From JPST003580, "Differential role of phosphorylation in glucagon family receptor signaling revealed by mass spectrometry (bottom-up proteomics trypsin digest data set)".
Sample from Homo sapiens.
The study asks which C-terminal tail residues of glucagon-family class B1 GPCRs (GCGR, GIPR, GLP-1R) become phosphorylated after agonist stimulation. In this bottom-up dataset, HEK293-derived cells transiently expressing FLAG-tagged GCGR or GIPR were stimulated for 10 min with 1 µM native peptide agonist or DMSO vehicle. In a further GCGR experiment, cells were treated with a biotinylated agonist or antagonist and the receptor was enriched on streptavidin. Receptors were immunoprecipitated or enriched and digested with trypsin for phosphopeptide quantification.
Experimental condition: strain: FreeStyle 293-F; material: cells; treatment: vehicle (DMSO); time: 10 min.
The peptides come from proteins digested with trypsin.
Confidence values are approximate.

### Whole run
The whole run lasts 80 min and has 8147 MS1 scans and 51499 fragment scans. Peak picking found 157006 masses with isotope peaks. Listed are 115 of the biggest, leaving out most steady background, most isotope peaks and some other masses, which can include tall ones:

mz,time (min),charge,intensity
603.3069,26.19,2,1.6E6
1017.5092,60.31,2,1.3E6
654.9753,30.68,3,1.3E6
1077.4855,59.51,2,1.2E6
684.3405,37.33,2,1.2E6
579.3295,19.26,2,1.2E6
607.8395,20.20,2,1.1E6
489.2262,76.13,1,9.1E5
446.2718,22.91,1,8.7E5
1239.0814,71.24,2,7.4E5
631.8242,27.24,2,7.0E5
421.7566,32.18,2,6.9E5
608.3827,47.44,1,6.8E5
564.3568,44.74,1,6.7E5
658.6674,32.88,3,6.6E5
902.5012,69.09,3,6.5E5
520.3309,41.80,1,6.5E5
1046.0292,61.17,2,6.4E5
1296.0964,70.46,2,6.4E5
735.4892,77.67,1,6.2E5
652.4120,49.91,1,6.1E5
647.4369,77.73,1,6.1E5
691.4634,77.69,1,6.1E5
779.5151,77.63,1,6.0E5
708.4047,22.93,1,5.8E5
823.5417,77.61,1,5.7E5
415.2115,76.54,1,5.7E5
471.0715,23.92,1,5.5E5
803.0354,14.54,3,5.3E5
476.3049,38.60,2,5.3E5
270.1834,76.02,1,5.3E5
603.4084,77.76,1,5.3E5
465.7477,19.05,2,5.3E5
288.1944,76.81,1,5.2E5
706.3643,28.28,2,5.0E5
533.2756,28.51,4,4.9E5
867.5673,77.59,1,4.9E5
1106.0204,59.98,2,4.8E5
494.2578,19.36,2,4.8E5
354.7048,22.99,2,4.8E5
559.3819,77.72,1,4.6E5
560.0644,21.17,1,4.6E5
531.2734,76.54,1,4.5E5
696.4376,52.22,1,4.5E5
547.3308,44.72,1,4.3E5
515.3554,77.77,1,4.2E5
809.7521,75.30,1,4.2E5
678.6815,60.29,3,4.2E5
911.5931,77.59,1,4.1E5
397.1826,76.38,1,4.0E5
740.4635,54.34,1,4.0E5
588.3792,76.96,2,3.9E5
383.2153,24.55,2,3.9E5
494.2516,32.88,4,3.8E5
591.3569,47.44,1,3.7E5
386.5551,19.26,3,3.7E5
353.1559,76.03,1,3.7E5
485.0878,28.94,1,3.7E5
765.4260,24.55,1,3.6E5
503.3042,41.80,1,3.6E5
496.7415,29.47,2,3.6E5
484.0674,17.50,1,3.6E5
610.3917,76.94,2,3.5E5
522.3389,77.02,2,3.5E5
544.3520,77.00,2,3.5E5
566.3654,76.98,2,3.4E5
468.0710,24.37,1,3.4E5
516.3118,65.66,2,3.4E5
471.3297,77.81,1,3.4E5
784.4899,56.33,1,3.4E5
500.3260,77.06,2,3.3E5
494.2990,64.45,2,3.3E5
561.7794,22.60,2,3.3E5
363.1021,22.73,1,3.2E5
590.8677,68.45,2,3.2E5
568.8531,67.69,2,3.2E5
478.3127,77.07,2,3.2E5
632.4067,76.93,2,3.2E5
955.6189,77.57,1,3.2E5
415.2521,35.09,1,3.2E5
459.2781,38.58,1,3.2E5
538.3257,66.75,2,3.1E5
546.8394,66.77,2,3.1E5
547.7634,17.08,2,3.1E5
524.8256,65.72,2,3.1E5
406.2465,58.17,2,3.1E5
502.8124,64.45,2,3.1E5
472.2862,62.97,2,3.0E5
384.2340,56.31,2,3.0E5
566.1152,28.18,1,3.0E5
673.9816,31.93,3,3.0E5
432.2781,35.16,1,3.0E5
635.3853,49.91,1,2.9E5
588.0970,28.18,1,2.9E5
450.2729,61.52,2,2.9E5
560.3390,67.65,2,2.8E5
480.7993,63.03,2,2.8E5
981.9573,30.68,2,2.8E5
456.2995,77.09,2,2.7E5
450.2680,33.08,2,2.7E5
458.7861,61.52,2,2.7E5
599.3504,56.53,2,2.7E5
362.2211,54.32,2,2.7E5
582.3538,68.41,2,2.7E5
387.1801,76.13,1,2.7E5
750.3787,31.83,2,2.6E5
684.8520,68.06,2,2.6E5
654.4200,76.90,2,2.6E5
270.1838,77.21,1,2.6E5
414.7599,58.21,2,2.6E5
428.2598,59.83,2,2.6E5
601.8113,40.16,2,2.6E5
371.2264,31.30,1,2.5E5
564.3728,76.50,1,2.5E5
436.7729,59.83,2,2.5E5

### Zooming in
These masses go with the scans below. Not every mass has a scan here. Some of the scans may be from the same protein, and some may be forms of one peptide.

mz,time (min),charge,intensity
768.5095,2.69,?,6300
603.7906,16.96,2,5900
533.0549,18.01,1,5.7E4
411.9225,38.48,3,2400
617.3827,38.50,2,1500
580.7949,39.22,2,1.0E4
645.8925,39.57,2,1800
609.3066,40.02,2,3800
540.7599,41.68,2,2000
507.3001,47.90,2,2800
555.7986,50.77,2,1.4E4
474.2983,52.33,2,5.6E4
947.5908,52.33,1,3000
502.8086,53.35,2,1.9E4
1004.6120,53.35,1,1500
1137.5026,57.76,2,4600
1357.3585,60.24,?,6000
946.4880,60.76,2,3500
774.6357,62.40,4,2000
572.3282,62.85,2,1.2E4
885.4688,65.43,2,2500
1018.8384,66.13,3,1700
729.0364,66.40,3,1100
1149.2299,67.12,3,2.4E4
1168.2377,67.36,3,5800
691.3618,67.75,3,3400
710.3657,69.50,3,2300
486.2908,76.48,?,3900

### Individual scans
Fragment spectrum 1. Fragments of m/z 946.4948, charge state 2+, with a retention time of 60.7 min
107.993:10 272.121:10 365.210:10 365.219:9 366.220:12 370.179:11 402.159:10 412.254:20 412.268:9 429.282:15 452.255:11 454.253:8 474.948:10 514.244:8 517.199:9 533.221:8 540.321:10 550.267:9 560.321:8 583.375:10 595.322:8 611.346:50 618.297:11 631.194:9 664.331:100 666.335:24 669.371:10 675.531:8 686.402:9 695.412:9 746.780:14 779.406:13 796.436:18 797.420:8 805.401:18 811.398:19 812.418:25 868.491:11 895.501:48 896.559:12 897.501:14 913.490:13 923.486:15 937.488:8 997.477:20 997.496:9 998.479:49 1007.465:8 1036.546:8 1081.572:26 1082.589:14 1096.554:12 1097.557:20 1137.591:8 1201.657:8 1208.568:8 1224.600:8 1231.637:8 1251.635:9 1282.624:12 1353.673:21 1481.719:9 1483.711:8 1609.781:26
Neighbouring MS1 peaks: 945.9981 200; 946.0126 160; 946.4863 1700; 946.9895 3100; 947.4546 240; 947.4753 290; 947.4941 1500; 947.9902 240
First choice: [+57.0215]-IIQQAGQVWFPDSAFK
Posterior probability: 75%
Source protein: Acetyl-CoA carboxylase 1 (ACACA, Q13085), if the peptide is right
Marked peaks: y6 = 664.331 | b5 = 611.346 | b8 = 895.501 | b9 = 1081.572 | y8 = 997.477 | b3 = 412.254 | y7 = 811.398 | b7 = 796.436 | b7-NH3 = 779.406 | y9 = 1096.554 | y4 = 452.255 | b4 = 540.321 | y3 = 365.219 | prec-H2O 2+ = 937.488 | y10 = 1224.600

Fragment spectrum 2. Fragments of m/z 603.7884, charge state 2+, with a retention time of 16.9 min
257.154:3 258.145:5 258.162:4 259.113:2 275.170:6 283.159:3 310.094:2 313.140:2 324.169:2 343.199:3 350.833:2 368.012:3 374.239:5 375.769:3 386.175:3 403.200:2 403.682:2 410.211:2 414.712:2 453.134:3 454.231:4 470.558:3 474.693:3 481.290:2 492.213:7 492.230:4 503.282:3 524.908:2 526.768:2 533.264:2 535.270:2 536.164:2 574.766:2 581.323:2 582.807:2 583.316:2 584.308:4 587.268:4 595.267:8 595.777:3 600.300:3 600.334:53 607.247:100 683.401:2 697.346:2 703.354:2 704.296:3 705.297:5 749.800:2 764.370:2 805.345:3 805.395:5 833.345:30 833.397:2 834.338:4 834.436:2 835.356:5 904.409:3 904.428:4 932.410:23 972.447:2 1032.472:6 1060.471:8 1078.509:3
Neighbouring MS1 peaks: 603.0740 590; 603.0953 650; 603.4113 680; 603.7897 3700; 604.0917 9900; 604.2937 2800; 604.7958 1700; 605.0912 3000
First choice: [+57.0215]-RYDDPEVQK
Posterior probability: 65%
Other contenders: RYD[+57.0215]DPEVQK (5%)
The site of the modification is ambiguous.
Source protein: Stress-70 protein, mitochondrial (HSPA9, P38646), if the peptide is right
Marked peaks for the first candidate: b4 = 607.247 | y5 = 600.334 | b6 = 833.345 | b7 = 932.410 | prec-NH3 2+ = 595.267 | b8 = 1060.471 | b3 = 492.213 | a8 = 1032.472 | y2 = 275.170 | y3 = 374.239 | y2-NH3 = 258.145 | int PEVQ = 454.231 | b5 = 704.296 | a7 = 904.409 | y4 = 503.282 | a6 = 805.345 | y5-NH3 = 583.316 | y6-H2O = 697.346

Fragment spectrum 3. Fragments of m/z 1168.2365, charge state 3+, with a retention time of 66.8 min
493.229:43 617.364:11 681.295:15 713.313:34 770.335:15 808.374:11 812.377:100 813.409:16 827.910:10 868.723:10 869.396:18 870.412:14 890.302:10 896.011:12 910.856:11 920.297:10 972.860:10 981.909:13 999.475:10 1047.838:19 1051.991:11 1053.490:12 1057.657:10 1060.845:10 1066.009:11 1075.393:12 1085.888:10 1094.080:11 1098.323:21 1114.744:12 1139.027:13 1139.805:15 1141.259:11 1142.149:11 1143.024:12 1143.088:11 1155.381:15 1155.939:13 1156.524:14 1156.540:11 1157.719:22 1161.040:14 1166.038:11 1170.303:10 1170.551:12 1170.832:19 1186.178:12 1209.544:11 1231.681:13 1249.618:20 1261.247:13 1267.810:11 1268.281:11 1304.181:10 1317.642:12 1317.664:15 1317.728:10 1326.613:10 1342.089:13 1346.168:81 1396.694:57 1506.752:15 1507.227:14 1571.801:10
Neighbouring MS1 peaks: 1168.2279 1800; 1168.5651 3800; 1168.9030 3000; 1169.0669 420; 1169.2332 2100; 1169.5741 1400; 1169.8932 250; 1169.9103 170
First choice: unassigned

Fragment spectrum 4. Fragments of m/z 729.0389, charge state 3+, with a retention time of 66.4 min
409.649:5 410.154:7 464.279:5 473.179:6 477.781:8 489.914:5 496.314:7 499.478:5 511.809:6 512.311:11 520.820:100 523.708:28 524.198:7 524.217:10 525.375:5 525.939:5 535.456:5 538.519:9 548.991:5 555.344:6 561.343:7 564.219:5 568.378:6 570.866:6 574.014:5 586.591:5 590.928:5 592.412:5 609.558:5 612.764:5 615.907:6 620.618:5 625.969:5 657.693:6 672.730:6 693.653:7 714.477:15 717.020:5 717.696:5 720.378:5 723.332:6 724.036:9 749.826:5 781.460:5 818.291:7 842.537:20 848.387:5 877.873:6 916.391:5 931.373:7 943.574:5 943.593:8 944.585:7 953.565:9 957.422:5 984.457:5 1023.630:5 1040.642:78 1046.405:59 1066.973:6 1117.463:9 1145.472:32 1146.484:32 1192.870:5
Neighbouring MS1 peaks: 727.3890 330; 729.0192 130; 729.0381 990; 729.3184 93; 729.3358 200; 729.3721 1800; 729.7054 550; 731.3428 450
First choice: DFSHDDTLDVPTQVELLIK
Posterior probability: 90%
Source protein: Serine/threonine-protein kinase mTOR (MTOR, P42345)
Marked peaks: y9 2+ = 520.820 | y9 = 1040.642 | b9 = 1046.405 | b10 isotope = 1146.484 | b10 = 1145.472 | b9 2+ = 523.708 | y7 = 842.537 | y6 = 714.477 | y9-NH3 2+ = 512.311 | y10-H2O 2+ = 561.343 | b7 = 818.291 | b8 = 931.373 | y9-H2O 2+ = 511.809 | y8 = 943.574 | b11-H2O 2+ = 612.764 | b7 2+ = 409.649

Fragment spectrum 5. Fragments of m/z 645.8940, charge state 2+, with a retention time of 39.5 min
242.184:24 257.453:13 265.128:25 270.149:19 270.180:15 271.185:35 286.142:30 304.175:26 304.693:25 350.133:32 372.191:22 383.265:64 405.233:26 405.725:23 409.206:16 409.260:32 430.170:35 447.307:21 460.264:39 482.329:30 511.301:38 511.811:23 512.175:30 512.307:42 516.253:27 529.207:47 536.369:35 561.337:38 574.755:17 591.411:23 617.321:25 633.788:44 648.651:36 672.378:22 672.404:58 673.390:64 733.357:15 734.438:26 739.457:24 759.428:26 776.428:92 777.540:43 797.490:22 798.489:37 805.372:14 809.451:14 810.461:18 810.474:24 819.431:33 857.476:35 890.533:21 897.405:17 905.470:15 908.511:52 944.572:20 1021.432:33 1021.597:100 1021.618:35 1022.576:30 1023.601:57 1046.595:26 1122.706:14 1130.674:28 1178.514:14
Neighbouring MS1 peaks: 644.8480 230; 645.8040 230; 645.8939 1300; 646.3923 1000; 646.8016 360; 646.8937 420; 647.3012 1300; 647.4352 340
First choice: [+57.0215]-LVIVHPEVTVK
Posterior probability: 30%
Source protein: Gem-associated protein 4 (GEMIN4, P57678), if the peptide is right
Marked peaks: y9 = 1021.597 | b3 = 383.265 | y6 = 672.404 | y8 = 908.511 | y9 2+ = 511.301 | b4 = 482.329 | y7 2+ = 405.233 | a2 = 242.184 | b8 = 944.572 | b2 = 270.180 | y7 = 809.451

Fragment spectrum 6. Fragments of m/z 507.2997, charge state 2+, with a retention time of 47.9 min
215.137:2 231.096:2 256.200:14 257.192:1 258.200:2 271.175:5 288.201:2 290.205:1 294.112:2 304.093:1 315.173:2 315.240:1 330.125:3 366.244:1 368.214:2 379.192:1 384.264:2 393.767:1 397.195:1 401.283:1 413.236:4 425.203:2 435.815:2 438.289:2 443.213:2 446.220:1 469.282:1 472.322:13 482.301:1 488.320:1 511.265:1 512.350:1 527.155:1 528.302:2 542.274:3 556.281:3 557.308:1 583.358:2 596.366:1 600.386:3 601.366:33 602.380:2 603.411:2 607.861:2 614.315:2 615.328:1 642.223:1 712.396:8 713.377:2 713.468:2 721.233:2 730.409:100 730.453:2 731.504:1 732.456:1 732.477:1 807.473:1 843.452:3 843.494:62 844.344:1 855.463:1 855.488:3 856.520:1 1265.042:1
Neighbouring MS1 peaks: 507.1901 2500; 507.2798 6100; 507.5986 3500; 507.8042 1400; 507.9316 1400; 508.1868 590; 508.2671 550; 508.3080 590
First choice: [+57.0215]-LLEEALLR
Posterior probability: 90%
Source protein: DNA-dependent protein kinase catalytic subunit (PRKDC, P78527) (or a close relative)
Marked peaks: y6 = 730.409 | y7 = 843.494 | y5 = 601.366 | a2 = 256.200 | y4 = 472.322 | y6-H2O = 712.396 | y2-NH3 = 271.175 | b3 = 413.236 | int EEA = 330.125 | b4 = 542.274 | y5-H2O = 583.358 | y6-NH3 = 713.377 | y3-NH3 = 384.264 | y2 = 288.201 | int LEEA = 443.213 | y3 = 401.283

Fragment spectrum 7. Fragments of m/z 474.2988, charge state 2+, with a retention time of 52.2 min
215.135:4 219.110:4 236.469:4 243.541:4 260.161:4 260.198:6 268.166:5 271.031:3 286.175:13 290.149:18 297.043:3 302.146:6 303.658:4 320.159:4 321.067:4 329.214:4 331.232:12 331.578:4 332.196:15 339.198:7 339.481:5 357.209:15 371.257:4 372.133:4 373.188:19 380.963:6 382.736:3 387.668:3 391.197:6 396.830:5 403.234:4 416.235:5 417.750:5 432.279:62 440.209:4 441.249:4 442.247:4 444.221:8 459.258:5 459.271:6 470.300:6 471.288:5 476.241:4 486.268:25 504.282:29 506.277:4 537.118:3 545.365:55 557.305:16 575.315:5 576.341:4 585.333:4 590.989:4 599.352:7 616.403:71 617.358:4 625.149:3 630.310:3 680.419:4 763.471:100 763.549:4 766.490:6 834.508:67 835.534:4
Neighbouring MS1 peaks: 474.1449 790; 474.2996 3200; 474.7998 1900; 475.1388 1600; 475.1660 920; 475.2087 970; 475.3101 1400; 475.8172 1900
First choice: IAFAITAIK
Posterior probability: 99%
Source protein: Small ribosomal subunit protein uS13 (RPS18, P62269)
Marked peaks: y7 = 763.471 | y6 = 616.403 | y8 = 834.508 | y4 = 432.279 | y5 = 545.365 | int AFA = 290.149 | b3 = 332.196 | int AIT = 286.175 | y3 = 331.232 | b6-H2O = 599.352 | y2 = 260.198 | int AIT-H2O = 268.166 | y8 2+ = 417.750 | b4 = 403.234 | b6 = 617.358

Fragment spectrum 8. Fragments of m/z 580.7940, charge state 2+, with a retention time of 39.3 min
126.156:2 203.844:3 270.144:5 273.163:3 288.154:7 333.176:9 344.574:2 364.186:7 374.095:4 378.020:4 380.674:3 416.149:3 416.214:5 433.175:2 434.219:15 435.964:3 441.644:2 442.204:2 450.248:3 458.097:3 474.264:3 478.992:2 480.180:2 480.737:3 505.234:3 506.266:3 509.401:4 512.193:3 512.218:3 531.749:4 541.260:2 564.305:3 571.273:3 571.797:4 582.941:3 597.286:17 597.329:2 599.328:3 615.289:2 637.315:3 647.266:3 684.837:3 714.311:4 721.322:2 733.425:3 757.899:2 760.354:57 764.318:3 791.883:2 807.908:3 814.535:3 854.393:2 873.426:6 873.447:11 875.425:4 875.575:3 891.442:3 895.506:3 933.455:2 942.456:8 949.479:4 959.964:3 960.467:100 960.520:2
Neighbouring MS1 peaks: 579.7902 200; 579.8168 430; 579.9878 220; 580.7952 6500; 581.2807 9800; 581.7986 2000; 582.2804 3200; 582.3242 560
First choice: SISLYYTGEK
Posterior probability: 99%
Source protein: Nucleolin (NCL, P19338)
Marked peaks: y8 = 960.467 | y6 = 760.354 | y5 = 597.286 | y4 = 434.219 | y3 = 333.176 | y8-H2O = 942.456 | int SLY = 364.186 | b3 = 288.154 | y7 = 873.426 | b3-H2O = 270.144 | y4-H2O = 416.214 | prec-H2O 2+ = 571.797 | y6 2+ = 380.674 | y8 2+ = 480.737 | b5 = 564.305

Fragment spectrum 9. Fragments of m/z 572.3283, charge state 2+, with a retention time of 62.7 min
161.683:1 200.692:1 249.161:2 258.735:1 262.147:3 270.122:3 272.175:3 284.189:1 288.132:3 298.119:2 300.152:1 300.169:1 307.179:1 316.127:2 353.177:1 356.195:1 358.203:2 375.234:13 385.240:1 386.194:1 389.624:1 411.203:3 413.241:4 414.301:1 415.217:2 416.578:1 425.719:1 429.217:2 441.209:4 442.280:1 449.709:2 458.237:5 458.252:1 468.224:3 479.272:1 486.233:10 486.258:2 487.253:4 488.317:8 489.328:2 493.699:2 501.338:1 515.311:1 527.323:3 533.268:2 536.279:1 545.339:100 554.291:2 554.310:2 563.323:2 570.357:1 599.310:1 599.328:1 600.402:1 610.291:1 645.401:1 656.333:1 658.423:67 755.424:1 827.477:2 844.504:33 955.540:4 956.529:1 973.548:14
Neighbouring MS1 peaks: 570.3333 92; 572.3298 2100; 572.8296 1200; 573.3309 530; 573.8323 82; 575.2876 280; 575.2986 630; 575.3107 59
First choice: unidentified

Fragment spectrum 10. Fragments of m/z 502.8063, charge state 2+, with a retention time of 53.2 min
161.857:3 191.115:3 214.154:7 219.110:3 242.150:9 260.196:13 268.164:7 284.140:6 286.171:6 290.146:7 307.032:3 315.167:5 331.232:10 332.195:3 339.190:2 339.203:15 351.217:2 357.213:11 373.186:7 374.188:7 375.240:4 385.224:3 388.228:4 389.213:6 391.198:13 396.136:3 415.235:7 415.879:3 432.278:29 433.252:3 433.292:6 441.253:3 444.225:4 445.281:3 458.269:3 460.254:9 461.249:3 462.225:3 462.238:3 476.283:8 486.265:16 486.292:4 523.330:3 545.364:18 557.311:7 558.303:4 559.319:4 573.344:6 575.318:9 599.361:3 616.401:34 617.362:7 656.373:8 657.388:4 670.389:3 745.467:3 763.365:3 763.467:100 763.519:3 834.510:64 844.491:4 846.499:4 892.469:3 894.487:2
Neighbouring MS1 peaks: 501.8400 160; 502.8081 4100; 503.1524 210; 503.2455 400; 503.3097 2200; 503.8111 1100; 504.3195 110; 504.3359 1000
Compared with scan 7, the neutral mass is about 57.01 Da heavier. The peaks in common include that scan's y2, y3, y4, y5, y6, y7 and y8. Shifted by that mass: scan 7's b3 to 389.213, b4 to 460.254.
First choice: [+57.0215]-IAFAITAIK
Posterior probability: 85%
Source protein: Small ribosomal subunit protein uS13 (RPS18, P62269)
Marked peaks: y7 = 763.467 | y8 = 834.510 | y6 = 616.401 | y4 = 432.278 | y5 = 545.364 | y2 = 260.196 | int AITA = 357.213 | y3 = 331.232 | b4 = 460.254 | b2 = 242.150 | b6-H2O = 656.373 | a2 = 214.154 | b3 = 389.213 | b5 = 573.344 | y7-H2O = 745.467 | int FAI = 332.195

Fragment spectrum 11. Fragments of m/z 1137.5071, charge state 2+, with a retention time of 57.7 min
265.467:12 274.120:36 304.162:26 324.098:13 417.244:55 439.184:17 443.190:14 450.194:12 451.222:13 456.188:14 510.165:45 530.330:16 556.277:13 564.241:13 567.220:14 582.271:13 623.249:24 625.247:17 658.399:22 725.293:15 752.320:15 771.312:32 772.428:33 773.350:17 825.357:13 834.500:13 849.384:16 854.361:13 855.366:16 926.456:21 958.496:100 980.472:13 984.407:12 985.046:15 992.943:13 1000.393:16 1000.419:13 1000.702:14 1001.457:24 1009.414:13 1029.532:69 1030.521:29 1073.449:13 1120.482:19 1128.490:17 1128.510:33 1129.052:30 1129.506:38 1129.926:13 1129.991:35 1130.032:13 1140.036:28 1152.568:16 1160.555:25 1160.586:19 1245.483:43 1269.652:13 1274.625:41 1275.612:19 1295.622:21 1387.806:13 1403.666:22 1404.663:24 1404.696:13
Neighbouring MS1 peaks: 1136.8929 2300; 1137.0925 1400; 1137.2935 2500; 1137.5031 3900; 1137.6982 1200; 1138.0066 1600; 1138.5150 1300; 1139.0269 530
First choice: LC[+57.0215]YDAFTENMAGENQLLER
Posterior probability: 99%
Source protein: DNA-dependent protein kinase catalytic subunit (PRKDC, P78527)
Marked peaks: y8 = 958.496 | y9 = 1029.532 | y3 = 417.244 | int C[+57.0215]YDA = 510.165 | b10 = 1245.483 | y11 = 1274.625 | b2 = 274.120 | y6 = 772.428 | prec-H2O 2+ = 1128.510 | y2 = 304.162 | b5 = 623.249 | y12 isotope = 1404.663 | y5 = 658.399 | y12 = 1403.666 | y10 = 1160.586 | y4 = 530.330 | b6-H2O = 752.320 | b8 = 1000.419

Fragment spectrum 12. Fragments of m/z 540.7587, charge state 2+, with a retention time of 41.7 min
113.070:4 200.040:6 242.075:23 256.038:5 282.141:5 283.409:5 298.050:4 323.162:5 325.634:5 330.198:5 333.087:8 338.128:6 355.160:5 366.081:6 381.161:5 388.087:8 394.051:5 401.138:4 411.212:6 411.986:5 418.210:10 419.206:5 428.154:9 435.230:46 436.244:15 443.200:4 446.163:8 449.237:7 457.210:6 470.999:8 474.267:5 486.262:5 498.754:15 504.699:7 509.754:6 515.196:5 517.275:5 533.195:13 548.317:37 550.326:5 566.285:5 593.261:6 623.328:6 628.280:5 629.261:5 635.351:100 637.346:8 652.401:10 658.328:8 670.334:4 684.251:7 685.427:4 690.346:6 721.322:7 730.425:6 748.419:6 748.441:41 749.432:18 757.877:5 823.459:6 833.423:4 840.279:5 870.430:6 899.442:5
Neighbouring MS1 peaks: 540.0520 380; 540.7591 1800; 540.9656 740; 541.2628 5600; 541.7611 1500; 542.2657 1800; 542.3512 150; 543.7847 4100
First choice: [+57.0215]-DC[+57.0215]LSIPYR
Posterior probability: 90%
Source protein: DNA-dependent protein kinase catalytic subunit (PRKDC, P78527)
Marked peaks: y5 = 635.351 | y3 = 435.230 | y6 = 748.441 | y4 = 548.317 | b4 = 533.195 | y3-NH3 = 418.210 | b3-H2O = 428.154 | b3 = 446.163 | b2 = 333.087 | y6-H2O = 730.425 | b4-H2O = 515.196 | b5-H2O = 628.280

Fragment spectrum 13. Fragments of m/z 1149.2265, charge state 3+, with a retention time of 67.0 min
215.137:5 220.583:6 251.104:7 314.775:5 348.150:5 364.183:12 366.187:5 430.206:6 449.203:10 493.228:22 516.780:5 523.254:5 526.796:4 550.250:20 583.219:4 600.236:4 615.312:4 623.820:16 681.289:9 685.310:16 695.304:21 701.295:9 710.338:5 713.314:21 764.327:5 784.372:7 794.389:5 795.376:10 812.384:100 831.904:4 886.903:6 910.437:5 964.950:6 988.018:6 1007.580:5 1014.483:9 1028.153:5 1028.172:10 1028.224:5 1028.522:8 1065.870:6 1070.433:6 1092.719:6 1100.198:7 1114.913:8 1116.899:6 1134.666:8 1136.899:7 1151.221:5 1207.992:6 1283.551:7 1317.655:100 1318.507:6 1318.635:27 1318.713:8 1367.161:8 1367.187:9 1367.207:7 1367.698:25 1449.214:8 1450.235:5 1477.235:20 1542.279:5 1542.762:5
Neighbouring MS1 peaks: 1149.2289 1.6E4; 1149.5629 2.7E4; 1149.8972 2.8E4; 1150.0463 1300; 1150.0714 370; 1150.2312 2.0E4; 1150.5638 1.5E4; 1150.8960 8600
First choice: SYIEGYVPSQADVAVFEAVSSPPPADLC[+57.0215]HALR
Posterior probability: 60%
Source protein: Elongation factor 1-beta (EEF1B2, P24534), if the peptide is right
Marked peaks: y25 2+ = 1317.655 | b7 = 812.384 | y26 2+ isotope = 1367.698 | b4 = 493.228 | b6-H2O = 695.304 | b6 = 713.314 | y28 2+ = 1477.235 | b5 = 550.250 | y11 2+ = 623.820 | b3 = 364.183 | y29 3+ = 1028.172 | int EGYV = 449.203 | y26 2+ = 1367.187 | b2 = 251.104 | y30 3+ = 1065.870 | y11-NH3 2+ = 615.312

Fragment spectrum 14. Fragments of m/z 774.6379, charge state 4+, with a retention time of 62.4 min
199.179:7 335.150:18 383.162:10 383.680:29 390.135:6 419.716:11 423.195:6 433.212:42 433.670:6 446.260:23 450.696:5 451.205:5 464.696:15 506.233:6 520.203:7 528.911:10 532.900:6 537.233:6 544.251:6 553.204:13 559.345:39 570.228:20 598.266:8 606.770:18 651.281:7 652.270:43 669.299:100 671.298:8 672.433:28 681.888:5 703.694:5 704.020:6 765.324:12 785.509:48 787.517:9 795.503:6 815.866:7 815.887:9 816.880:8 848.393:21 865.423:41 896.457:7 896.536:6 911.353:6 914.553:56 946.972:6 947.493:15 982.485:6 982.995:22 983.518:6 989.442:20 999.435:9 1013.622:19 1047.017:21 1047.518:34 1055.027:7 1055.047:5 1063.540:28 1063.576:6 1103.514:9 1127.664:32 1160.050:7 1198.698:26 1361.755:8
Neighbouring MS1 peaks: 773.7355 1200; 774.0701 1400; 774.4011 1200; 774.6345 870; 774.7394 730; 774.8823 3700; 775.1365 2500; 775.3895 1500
First choice: [+57.0215]-MADHYVPVPGGPNNNNYANVELILDIAK
Posterior probability: 10%
Other contenders: MADH[+57.0215]YVPVPGGPNNNNYANVELILDIAK (10%); M[+57.0215]ADHYVPVPGGPNNNNYANVELILDIAK (5%)
The site of the modification is ambiguous.
Source protein: Acetyl-CoA carboxylase 1 (ACACA, Q13085), if the peptide is right
Marked peaks for the first candidate: y8 = 914.553 | y7 = 785.509 | y5 = 559.345 | y10 = 1127.664 | y6 = 672.433 | y20 2+ = 1063.540 | y11 = 1198.698 | y4 = 446.260 | y9 = 1013.622 | y12 = 1361.755 | y20-NH3 2+ = 1055.027 | y8-H2O = 896.536 | int PGGPN = 423.195

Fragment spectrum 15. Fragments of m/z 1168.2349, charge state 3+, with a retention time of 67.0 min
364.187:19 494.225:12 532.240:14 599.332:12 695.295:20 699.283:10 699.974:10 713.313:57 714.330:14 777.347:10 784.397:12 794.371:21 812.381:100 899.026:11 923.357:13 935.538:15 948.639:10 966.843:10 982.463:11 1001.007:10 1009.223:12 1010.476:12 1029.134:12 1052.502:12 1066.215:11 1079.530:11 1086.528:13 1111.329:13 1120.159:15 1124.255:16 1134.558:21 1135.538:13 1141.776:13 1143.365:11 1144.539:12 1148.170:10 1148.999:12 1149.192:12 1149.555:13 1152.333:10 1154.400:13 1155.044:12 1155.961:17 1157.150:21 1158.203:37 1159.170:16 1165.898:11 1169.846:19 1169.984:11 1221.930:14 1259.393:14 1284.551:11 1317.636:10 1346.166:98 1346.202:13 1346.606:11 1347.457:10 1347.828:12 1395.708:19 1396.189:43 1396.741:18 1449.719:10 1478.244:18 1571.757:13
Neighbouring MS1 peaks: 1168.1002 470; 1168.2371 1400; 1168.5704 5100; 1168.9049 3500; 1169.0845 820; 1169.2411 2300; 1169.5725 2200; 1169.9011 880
First choice: not identified

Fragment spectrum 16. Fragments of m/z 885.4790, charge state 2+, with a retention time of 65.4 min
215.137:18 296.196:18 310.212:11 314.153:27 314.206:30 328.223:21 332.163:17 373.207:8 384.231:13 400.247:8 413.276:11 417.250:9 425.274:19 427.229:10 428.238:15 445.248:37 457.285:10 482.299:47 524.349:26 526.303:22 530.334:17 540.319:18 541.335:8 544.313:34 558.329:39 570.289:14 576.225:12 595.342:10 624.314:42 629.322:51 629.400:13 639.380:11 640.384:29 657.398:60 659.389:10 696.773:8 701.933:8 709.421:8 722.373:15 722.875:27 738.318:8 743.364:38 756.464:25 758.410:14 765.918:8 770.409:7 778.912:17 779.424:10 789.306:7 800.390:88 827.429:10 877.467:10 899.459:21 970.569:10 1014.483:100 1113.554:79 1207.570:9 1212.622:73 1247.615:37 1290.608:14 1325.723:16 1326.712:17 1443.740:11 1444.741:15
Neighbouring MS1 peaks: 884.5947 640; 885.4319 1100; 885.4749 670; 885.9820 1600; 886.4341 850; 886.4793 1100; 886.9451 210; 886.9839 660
First choice: MLSLLVVDVGNPEEVR
Posterior probability: 99%
Source protein: Gem-associated protein 4 (GEMIN4, P57678)
Marked peaks: y9 = 1014.483 | y7 = 800.390 | y10 = 1113.554 | y11 = 1212.622 | b6 = 657.398 | y5 = 629.322 | b5 = 558.329 | y6 = 743.364 | b4 = 445.248 | int LSL = 314.206 | b3-H2O = 314.153 | b7 = 756.464 | y8 = 899.459 | int LSL-H2O = 296.196 | b5-H2O = 540.319 | a5 = 530.334 | b3 = 332.163 | y12 = 1325.723 | a6 = 629.400 | int SLLV = 413.276 | b6-H2O = 639.380 | b9 = 970.569 | a4 = 417.250

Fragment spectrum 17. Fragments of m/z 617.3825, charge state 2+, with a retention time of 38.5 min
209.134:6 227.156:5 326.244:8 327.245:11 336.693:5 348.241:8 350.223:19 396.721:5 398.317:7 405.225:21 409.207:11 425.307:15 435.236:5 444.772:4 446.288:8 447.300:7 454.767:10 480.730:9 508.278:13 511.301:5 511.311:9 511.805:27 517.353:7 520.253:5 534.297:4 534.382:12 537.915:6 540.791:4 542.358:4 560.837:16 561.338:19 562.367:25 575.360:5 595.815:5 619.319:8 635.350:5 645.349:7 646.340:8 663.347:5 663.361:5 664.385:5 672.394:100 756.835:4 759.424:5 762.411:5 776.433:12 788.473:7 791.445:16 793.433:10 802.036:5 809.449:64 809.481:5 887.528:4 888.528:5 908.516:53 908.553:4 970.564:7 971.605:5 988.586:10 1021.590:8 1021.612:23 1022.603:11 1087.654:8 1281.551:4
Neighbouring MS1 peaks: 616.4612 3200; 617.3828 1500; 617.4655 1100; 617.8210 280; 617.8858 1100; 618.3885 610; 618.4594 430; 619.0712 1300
First choice: LVIVHPEVTVK
Posterior probability: 99%
Source protein: Gem-associated protein 4 (GEMIN4, P57678)
Marked peaks: y6 = 672.394 | y7 = 809.449 | y8 = 908.516 | b5 = 562.367 | y9 = 1021.612 | y7 2+ = 405.225 | y10 2+ isotope = 561.338 | y7-H2O = 791.445 | y10 2+ = 560.837 | b4 = 425.307 | y8 2+ = 454.767 | b9 = 988.586 | b10 = 1087.654 | y4 = 446.288 | b3 = 326.244 | b7 = 788.473 | b9-H2O = 970.564 | y9 2+ = 511.301 | y6 2+ = 336.693 | y7-NH3 2+ = 396.721 | b8 isotope = 888.528 | b8 = 887.528

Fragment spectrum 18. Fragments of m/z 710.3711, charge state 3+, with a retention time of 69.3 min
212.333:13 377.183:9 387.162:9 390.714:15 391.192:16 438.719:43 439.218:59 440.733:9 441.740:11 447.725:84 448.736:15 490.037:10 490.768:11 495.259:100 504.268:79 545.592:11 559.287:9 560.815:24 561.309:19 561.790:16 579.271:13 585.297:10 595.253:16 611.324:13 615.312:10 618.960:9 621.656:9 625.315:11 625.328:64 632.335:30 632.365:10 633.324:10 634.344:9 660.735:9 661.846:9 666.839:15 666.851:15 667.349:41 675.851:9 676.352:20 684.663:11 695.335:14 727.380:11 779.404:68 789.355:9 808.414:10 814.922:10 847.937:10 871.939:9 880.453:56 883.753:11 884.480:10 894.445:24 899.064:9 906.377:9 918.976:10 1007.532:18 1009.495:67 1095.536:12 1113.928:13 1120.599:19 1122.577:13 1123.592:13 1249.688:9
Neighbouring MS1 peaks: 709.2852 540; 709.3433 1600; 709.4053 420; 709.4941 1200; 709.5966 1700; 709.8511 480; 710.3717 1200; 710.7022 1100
First choice: H[+57.0215]REDVLSLLETFQLDTR
Posterior probability: 45%
Other contenders: [+57.0215]-HREDVLSLLETFQLDTR (10%); HRE[+57.0215]DVLSLLETFQLDTR (10%); HRED[+57.0215]VLSLLETFQLDTR (10%)
The site of the modification is ambiguous.
Source protein: Fanconi anemia group D2 protein (FANCD2, Q9BXW9), if the peptide is right
Marked peaks for the first candidate: b8-H2O 2+ = 495.259 | b7 2+ = 447.725 | y4 = 504.268 | y6 = 779.404 | y8 = 1009.495 | b10 2+ = 625.328 | b7-NH3 2+ = 439.218 | y7 = 880.453 | b7-H2O 2+ = 438.719 | b11-NH3 2+ = 667.349 | y5 = 632.335 | b7 = 894.445 | b9 2+ = 560.815 | b9 = 1120.599 | b8 = 1007.532 | b4 = 595.253 | y3 = 391.192 | y9 2+ = 561.790 | b11-H2O 2+ = 666.851 | y9 = 1122.577 | b15-NH3 2+ = 918.976 | y5-NH3 = 615.312 | int TFQ = 377.183 | y7 2+ = 440.733 | y11 2+ = 661.846 | b11 2+ = 675.851

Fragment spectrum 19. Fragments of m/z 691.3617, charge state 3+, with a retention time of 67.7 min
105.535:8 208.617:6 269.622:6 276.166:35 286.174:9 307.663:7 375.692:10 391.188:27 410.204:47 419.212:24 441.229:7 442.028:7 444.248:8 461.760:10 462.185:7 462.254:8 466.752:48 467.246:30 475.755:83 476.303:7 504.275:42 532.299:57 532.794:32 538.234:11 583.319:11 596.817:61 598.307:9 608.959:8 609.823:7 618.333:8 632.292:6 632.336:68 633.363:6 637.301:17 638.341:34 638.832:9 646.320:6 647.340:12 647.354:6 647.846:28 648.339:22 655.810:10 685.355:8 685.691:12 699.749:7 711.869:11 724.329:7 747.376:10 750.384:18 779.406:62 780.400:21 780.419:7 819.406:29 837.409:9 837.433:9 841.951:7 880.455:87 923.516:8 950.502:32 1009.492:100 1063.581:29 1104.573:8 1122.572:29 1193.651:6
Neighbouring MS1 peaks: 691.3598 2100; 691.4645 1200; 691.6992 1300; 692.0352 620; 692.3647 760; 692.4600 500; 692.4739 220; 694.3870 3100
First choice: HREDVLSLLETFQLDTR
Posterior probability: 99%
Source protein: Fanconi anemia group D2 protein (FANCD2, Q9BXW9)
Marked peaks: y8 = 1009.492 | y7 = 880.455 | b8 2+ = 475.755 | y5 = 632.336 | y6 = 779.406 | b10 2+ = 596.817 | b9 2+ = 532.299 | b8-H2O 2+ = 466.752 | b7-H2O 2+ = 410.204 | y4 = 504.275 | y2 = 276.166 | b11-H2O 2+ = 638.341 | b8 = 950.502 | b8-NH3 2+ = 467.246 | y9 = 1122.572 | b9 = 1063.581 | b7-H2O = 819.406 | y3 = 391.188 | b7 2+ = 419.212 | b6 = 750.384 | b5 = 637.301 | b11 2+ = 647.340 | prec-NH3 3+ = 685.691 | b12-H2O 2+ = 711.869 | b4 = 538.234 | b6 2+ = 375.692 | b11-NH3 2+ = 638.832 | y10 2+ = 618.333 | y9-H2O = 1104.573 | prec-H2O 3+ = 685.355 | y5-H2O 2+ = 307.663 | y10-NH3 2+ = 609.823 | b4 2+ = 269.622

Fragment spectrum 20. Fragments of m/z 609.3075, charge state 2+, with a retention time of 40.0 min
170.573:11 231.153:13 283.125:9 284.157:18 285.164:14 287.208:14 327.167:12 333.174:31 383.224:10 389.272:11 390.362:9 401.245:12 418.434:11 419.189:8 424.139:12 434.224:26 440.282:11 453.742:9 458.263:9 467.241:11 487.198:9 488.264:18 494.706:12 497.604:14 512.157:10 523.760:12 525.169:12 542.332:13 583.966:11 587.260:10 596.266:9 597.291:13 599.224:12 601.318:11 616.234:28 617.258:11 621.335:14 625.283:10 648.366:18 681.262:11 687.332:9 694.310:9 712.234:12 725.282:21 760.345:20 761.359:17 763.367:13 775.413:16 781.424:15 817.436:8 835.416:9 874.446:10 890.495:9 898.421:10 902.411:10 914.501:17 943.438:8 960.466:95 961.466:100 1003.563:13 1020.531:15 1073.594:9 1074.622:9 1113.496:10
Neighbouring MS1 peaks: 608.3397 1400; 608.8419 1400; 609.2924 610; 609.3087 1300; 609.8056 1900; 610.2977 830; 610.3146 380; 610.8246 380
Relative to scan 8, the neutral mass is about 57.03 Da heavier. Recurring here: scan 8's y3, y4, y5, y6 and y8. Moved by the same mass: that scan's b5 to 621.335.
First choice: [+57.0215]-SISLYYTGEK
Posterior probability: 70%
Source protein: Nucleolin (NCL, P19338), if the peptide is right
Marked peaks: y8 isotope = 961.466 | y8 = 960.466 | y3 = 333.174 | y4 = 434.224 | y6 = 760.345 | b5 = 621.335 | y5 = 597.291 | b3-H2O = 327.167 | b4 = 458.263 | y8-NH3 = 943.438

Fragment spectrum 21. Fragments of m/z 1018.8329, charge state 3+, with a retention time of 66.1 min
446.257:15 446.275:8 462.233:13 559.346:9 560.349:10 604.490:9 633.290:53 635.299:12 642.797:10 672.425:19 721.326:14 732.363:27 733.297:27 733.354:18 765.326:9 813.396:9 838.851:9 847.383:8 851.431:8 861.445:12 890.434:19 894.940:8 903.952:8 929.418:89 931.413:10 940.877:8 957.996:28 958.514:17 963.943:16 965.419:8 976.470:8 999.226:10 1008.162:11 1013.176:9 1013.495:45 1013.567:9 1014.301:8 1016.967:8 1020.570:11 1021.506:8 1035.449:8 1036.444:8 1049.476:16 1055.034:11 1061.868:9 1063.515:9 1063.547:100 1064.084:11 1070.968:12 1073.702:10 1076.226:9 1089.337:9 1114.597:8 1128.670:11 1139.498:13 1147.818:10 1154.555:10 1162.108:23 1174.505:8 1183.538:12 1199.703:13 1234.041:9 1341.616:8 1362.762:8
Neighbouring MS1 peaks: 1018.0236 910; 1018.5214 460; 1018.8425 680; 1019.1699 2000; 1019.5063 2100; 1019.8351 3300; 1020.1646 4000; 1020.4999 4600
First choice: M[+15.9949]ADHYVPVPGGPNNNNYANVELILDIAK
Posterior probability: 30%
Other contenders: MADH[+15.9949]YVPVPGGPNNNNYANVELILDIAK (10%)
The site of the modification is ambiguous.
Source protein: Acetyl-CoA carboxylase 1 (ACACA, Q13085), if the peptide is right
Marked peaks for the first candidate: y20 2+ = 1063.547 | b8 = 929.418 | y17 2+ = 957.996 | b6 = 733.297 | y6 = 672.425 | y4 = 446.257 | b22-NH3 2+ = 1183.538 | b20 2+ = 1070.968 | y20-NH3 2+ = 1055.034 | b16-NH3 2+ = 838.851 | y5 = 559.346 | prec-NH3 3+ = 1013.176 | b16 2+ = 847.383

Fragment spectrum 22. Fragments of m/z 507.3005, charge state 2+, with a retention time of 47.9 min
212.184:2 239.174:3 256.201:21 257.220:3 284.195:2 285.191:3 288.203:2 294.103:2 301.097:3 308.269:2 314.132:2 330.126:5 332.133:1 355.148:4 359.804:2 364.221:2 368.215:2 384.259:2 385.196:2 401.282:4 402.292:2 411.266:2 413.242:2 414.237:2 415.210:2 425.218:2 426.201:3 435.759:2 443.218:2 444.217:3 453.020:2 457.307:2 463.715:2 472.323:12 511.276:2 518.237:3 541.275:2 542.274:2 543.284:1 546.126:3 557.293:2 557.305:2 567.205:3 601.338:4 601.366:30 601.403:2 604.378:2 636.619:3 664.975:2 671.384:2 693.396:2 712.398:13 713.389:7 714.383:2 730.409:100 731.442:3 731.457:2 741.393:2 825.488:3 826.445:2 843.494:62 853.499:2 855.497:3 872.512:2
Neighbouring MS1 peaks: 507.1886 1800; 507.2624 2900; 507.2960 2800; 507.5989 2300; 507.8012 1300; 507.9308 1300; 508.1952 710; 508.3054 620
The same precursor as scan 6 and at about the same time. Shared peaks include scan 6's b3, b4, y2, y3, y4, y5, y6 and y7.
First choice: [+57.0215]-LLEEALLR
Posterior probability: 85%
Source protein: DNA-dependent protein kinase catalytic subunit (PRKDC, P78527) (or a close relative)
Marked peaks: y6 = 730.409 | y7 = 843.494 | y5 = 601.366 | a2 = 256.201 | y6-H2O = 712.398 | y4 = 472.323 | y6-NH3 = 713.389 | int EEA = 330.126 | y3 = 401.282 | y7-H2O = 825.488 | y2 = 288.203 | b3 = 413.242 | b2 = 284.195 | b4 = 542.274 | y3-NH3 = 384.259

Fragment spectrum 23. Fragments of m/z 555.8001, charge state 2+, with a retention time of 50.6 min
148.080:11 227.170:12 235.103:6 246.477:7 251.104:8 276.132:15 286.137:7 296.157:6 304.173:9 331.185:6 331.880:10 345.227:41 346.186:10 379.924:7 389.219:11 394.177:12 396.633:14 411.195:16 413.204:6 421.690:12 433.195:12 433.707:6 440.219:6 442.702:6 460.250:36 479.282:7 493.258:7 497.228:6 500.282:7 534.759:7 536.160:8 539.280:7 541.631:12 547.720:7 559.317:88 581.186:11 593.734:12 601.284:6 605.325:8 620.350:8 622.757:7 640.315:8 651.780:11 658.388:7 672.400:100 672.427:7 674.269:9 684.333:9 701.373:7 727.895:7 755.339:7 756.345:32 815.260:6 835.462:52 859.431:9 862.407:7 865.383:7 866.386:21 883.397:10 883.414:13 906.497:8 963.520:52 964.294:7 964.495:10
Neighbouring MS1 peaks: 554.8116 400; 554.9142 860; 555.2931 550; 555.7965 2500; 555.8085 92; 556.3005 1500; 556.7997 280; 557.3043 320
First choice: FGAYIVDGLR
Posterior probability: 99%
Source protein: Acetyl-CoA carboxylase 1 (ACACA, Q13085) (or a close relative)
Marked peaks: y6 = 672.400 | y5 = 559.317 | y9 = 963.520 | y7 = 835.462 | y4 = 460.250 | b3 = 276.132 | y8 = 906.497 | int DGL = 286.137

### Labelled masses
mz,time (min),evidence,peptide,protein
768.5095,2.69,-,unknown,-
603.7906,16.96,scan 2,[+57.0215]-RYDDPEVQK (uncertain),"HSPA9, if the peptide is right"
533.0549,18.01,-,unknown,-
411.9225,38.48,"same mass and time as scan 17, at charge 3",LVIVHPEVTVK,GEMIN4
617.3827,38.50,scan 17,LVIVHPEVTVK,GEMIN4
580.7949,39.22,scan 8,SISLYYTGEK,NCL
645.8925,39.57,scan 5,[+57.0215]-LVIVHPEVTVK (only a guess),"GEMIN4, if the peptide is right"
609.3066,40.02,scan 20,[+57.0215]-SISLYYTGEK (uncertain),"NCL, if the peptide is right"
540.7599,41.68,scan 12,[+57.0215]-DC[+57.0215]LSIPYR,PRKDC
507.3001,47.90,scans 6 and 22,[+57.0215]-LLEEALLR,PRKDC (or a close relative)
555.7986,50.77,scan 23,FGAYIVDGLR,ACACA (or a close relative)
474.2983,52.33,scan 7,IAFAITAIK,RPS18
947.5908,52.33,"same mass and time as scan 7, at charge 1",IAFAITAIK,RPS18
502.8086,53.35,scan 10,[+57.0215]-IAFAITAIK,RPS18
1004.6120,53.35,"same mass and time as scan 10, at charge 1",[+57.0215]-IAFAITAIK,RPS18
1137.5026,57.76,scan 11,LC[+57.0215]YDAFTENMAGENQLLER,PRKDC
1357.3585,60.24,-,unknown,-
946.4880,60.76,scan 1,[+57.0215]-IIQQAGQVWFPDSAFK (uncertain),"ACACA, if the peptide is right"
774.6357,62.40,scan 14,[+57.0215]-MADHYVPVPGGPNNNNYANVELILDIAK (only a guess),"ACACA, if the peptide is right"
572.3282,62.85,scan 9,unknown,-
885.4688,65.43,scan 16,MLSLLVVDVGNPEEVR,GEMIN4
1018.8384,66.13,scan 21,M[+15.9949]ADHYVPVPGGPNNNNYANVELILDIAK (only a guess),"ACACA, if the peptide is right"
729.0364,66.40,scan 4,DFSHDDTLDVPTQVELLIK,MTOR
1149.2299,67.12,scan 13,SYIEGYVPSQADVAVFEAVSSPPPADLC[+57.0215]HALR (uncertain),"EEF1B2, if the peptide is right"
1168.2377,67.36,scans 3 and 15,unknown,-
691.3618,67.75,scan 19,HREDVLSLLETFQLDTR,FANCD2
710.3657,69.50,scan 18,H[+57.0215]REDVLSLLETFQLDTR (only a guess),"FANCD2, if the peptide is right"
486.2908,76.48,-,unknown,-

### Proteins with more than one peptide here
- Scans 6, 11, 12 and 22: 3 peptides of DNA-dependent protein kinase catalytic subunit (PRKDC, P78527). These scans cover residues 1918-1936, 2247-2254 and 2892-2899 of its 4128 residues. 1 of the peptides could also come from a close relative.
- Scans 16 and 17: 2 peptides of Gem-associated protein 4 (GEMIN4, P57678). These scans cover residues 552-562 and 832-847 of its 1058 residues. Scan 5 may belong here too.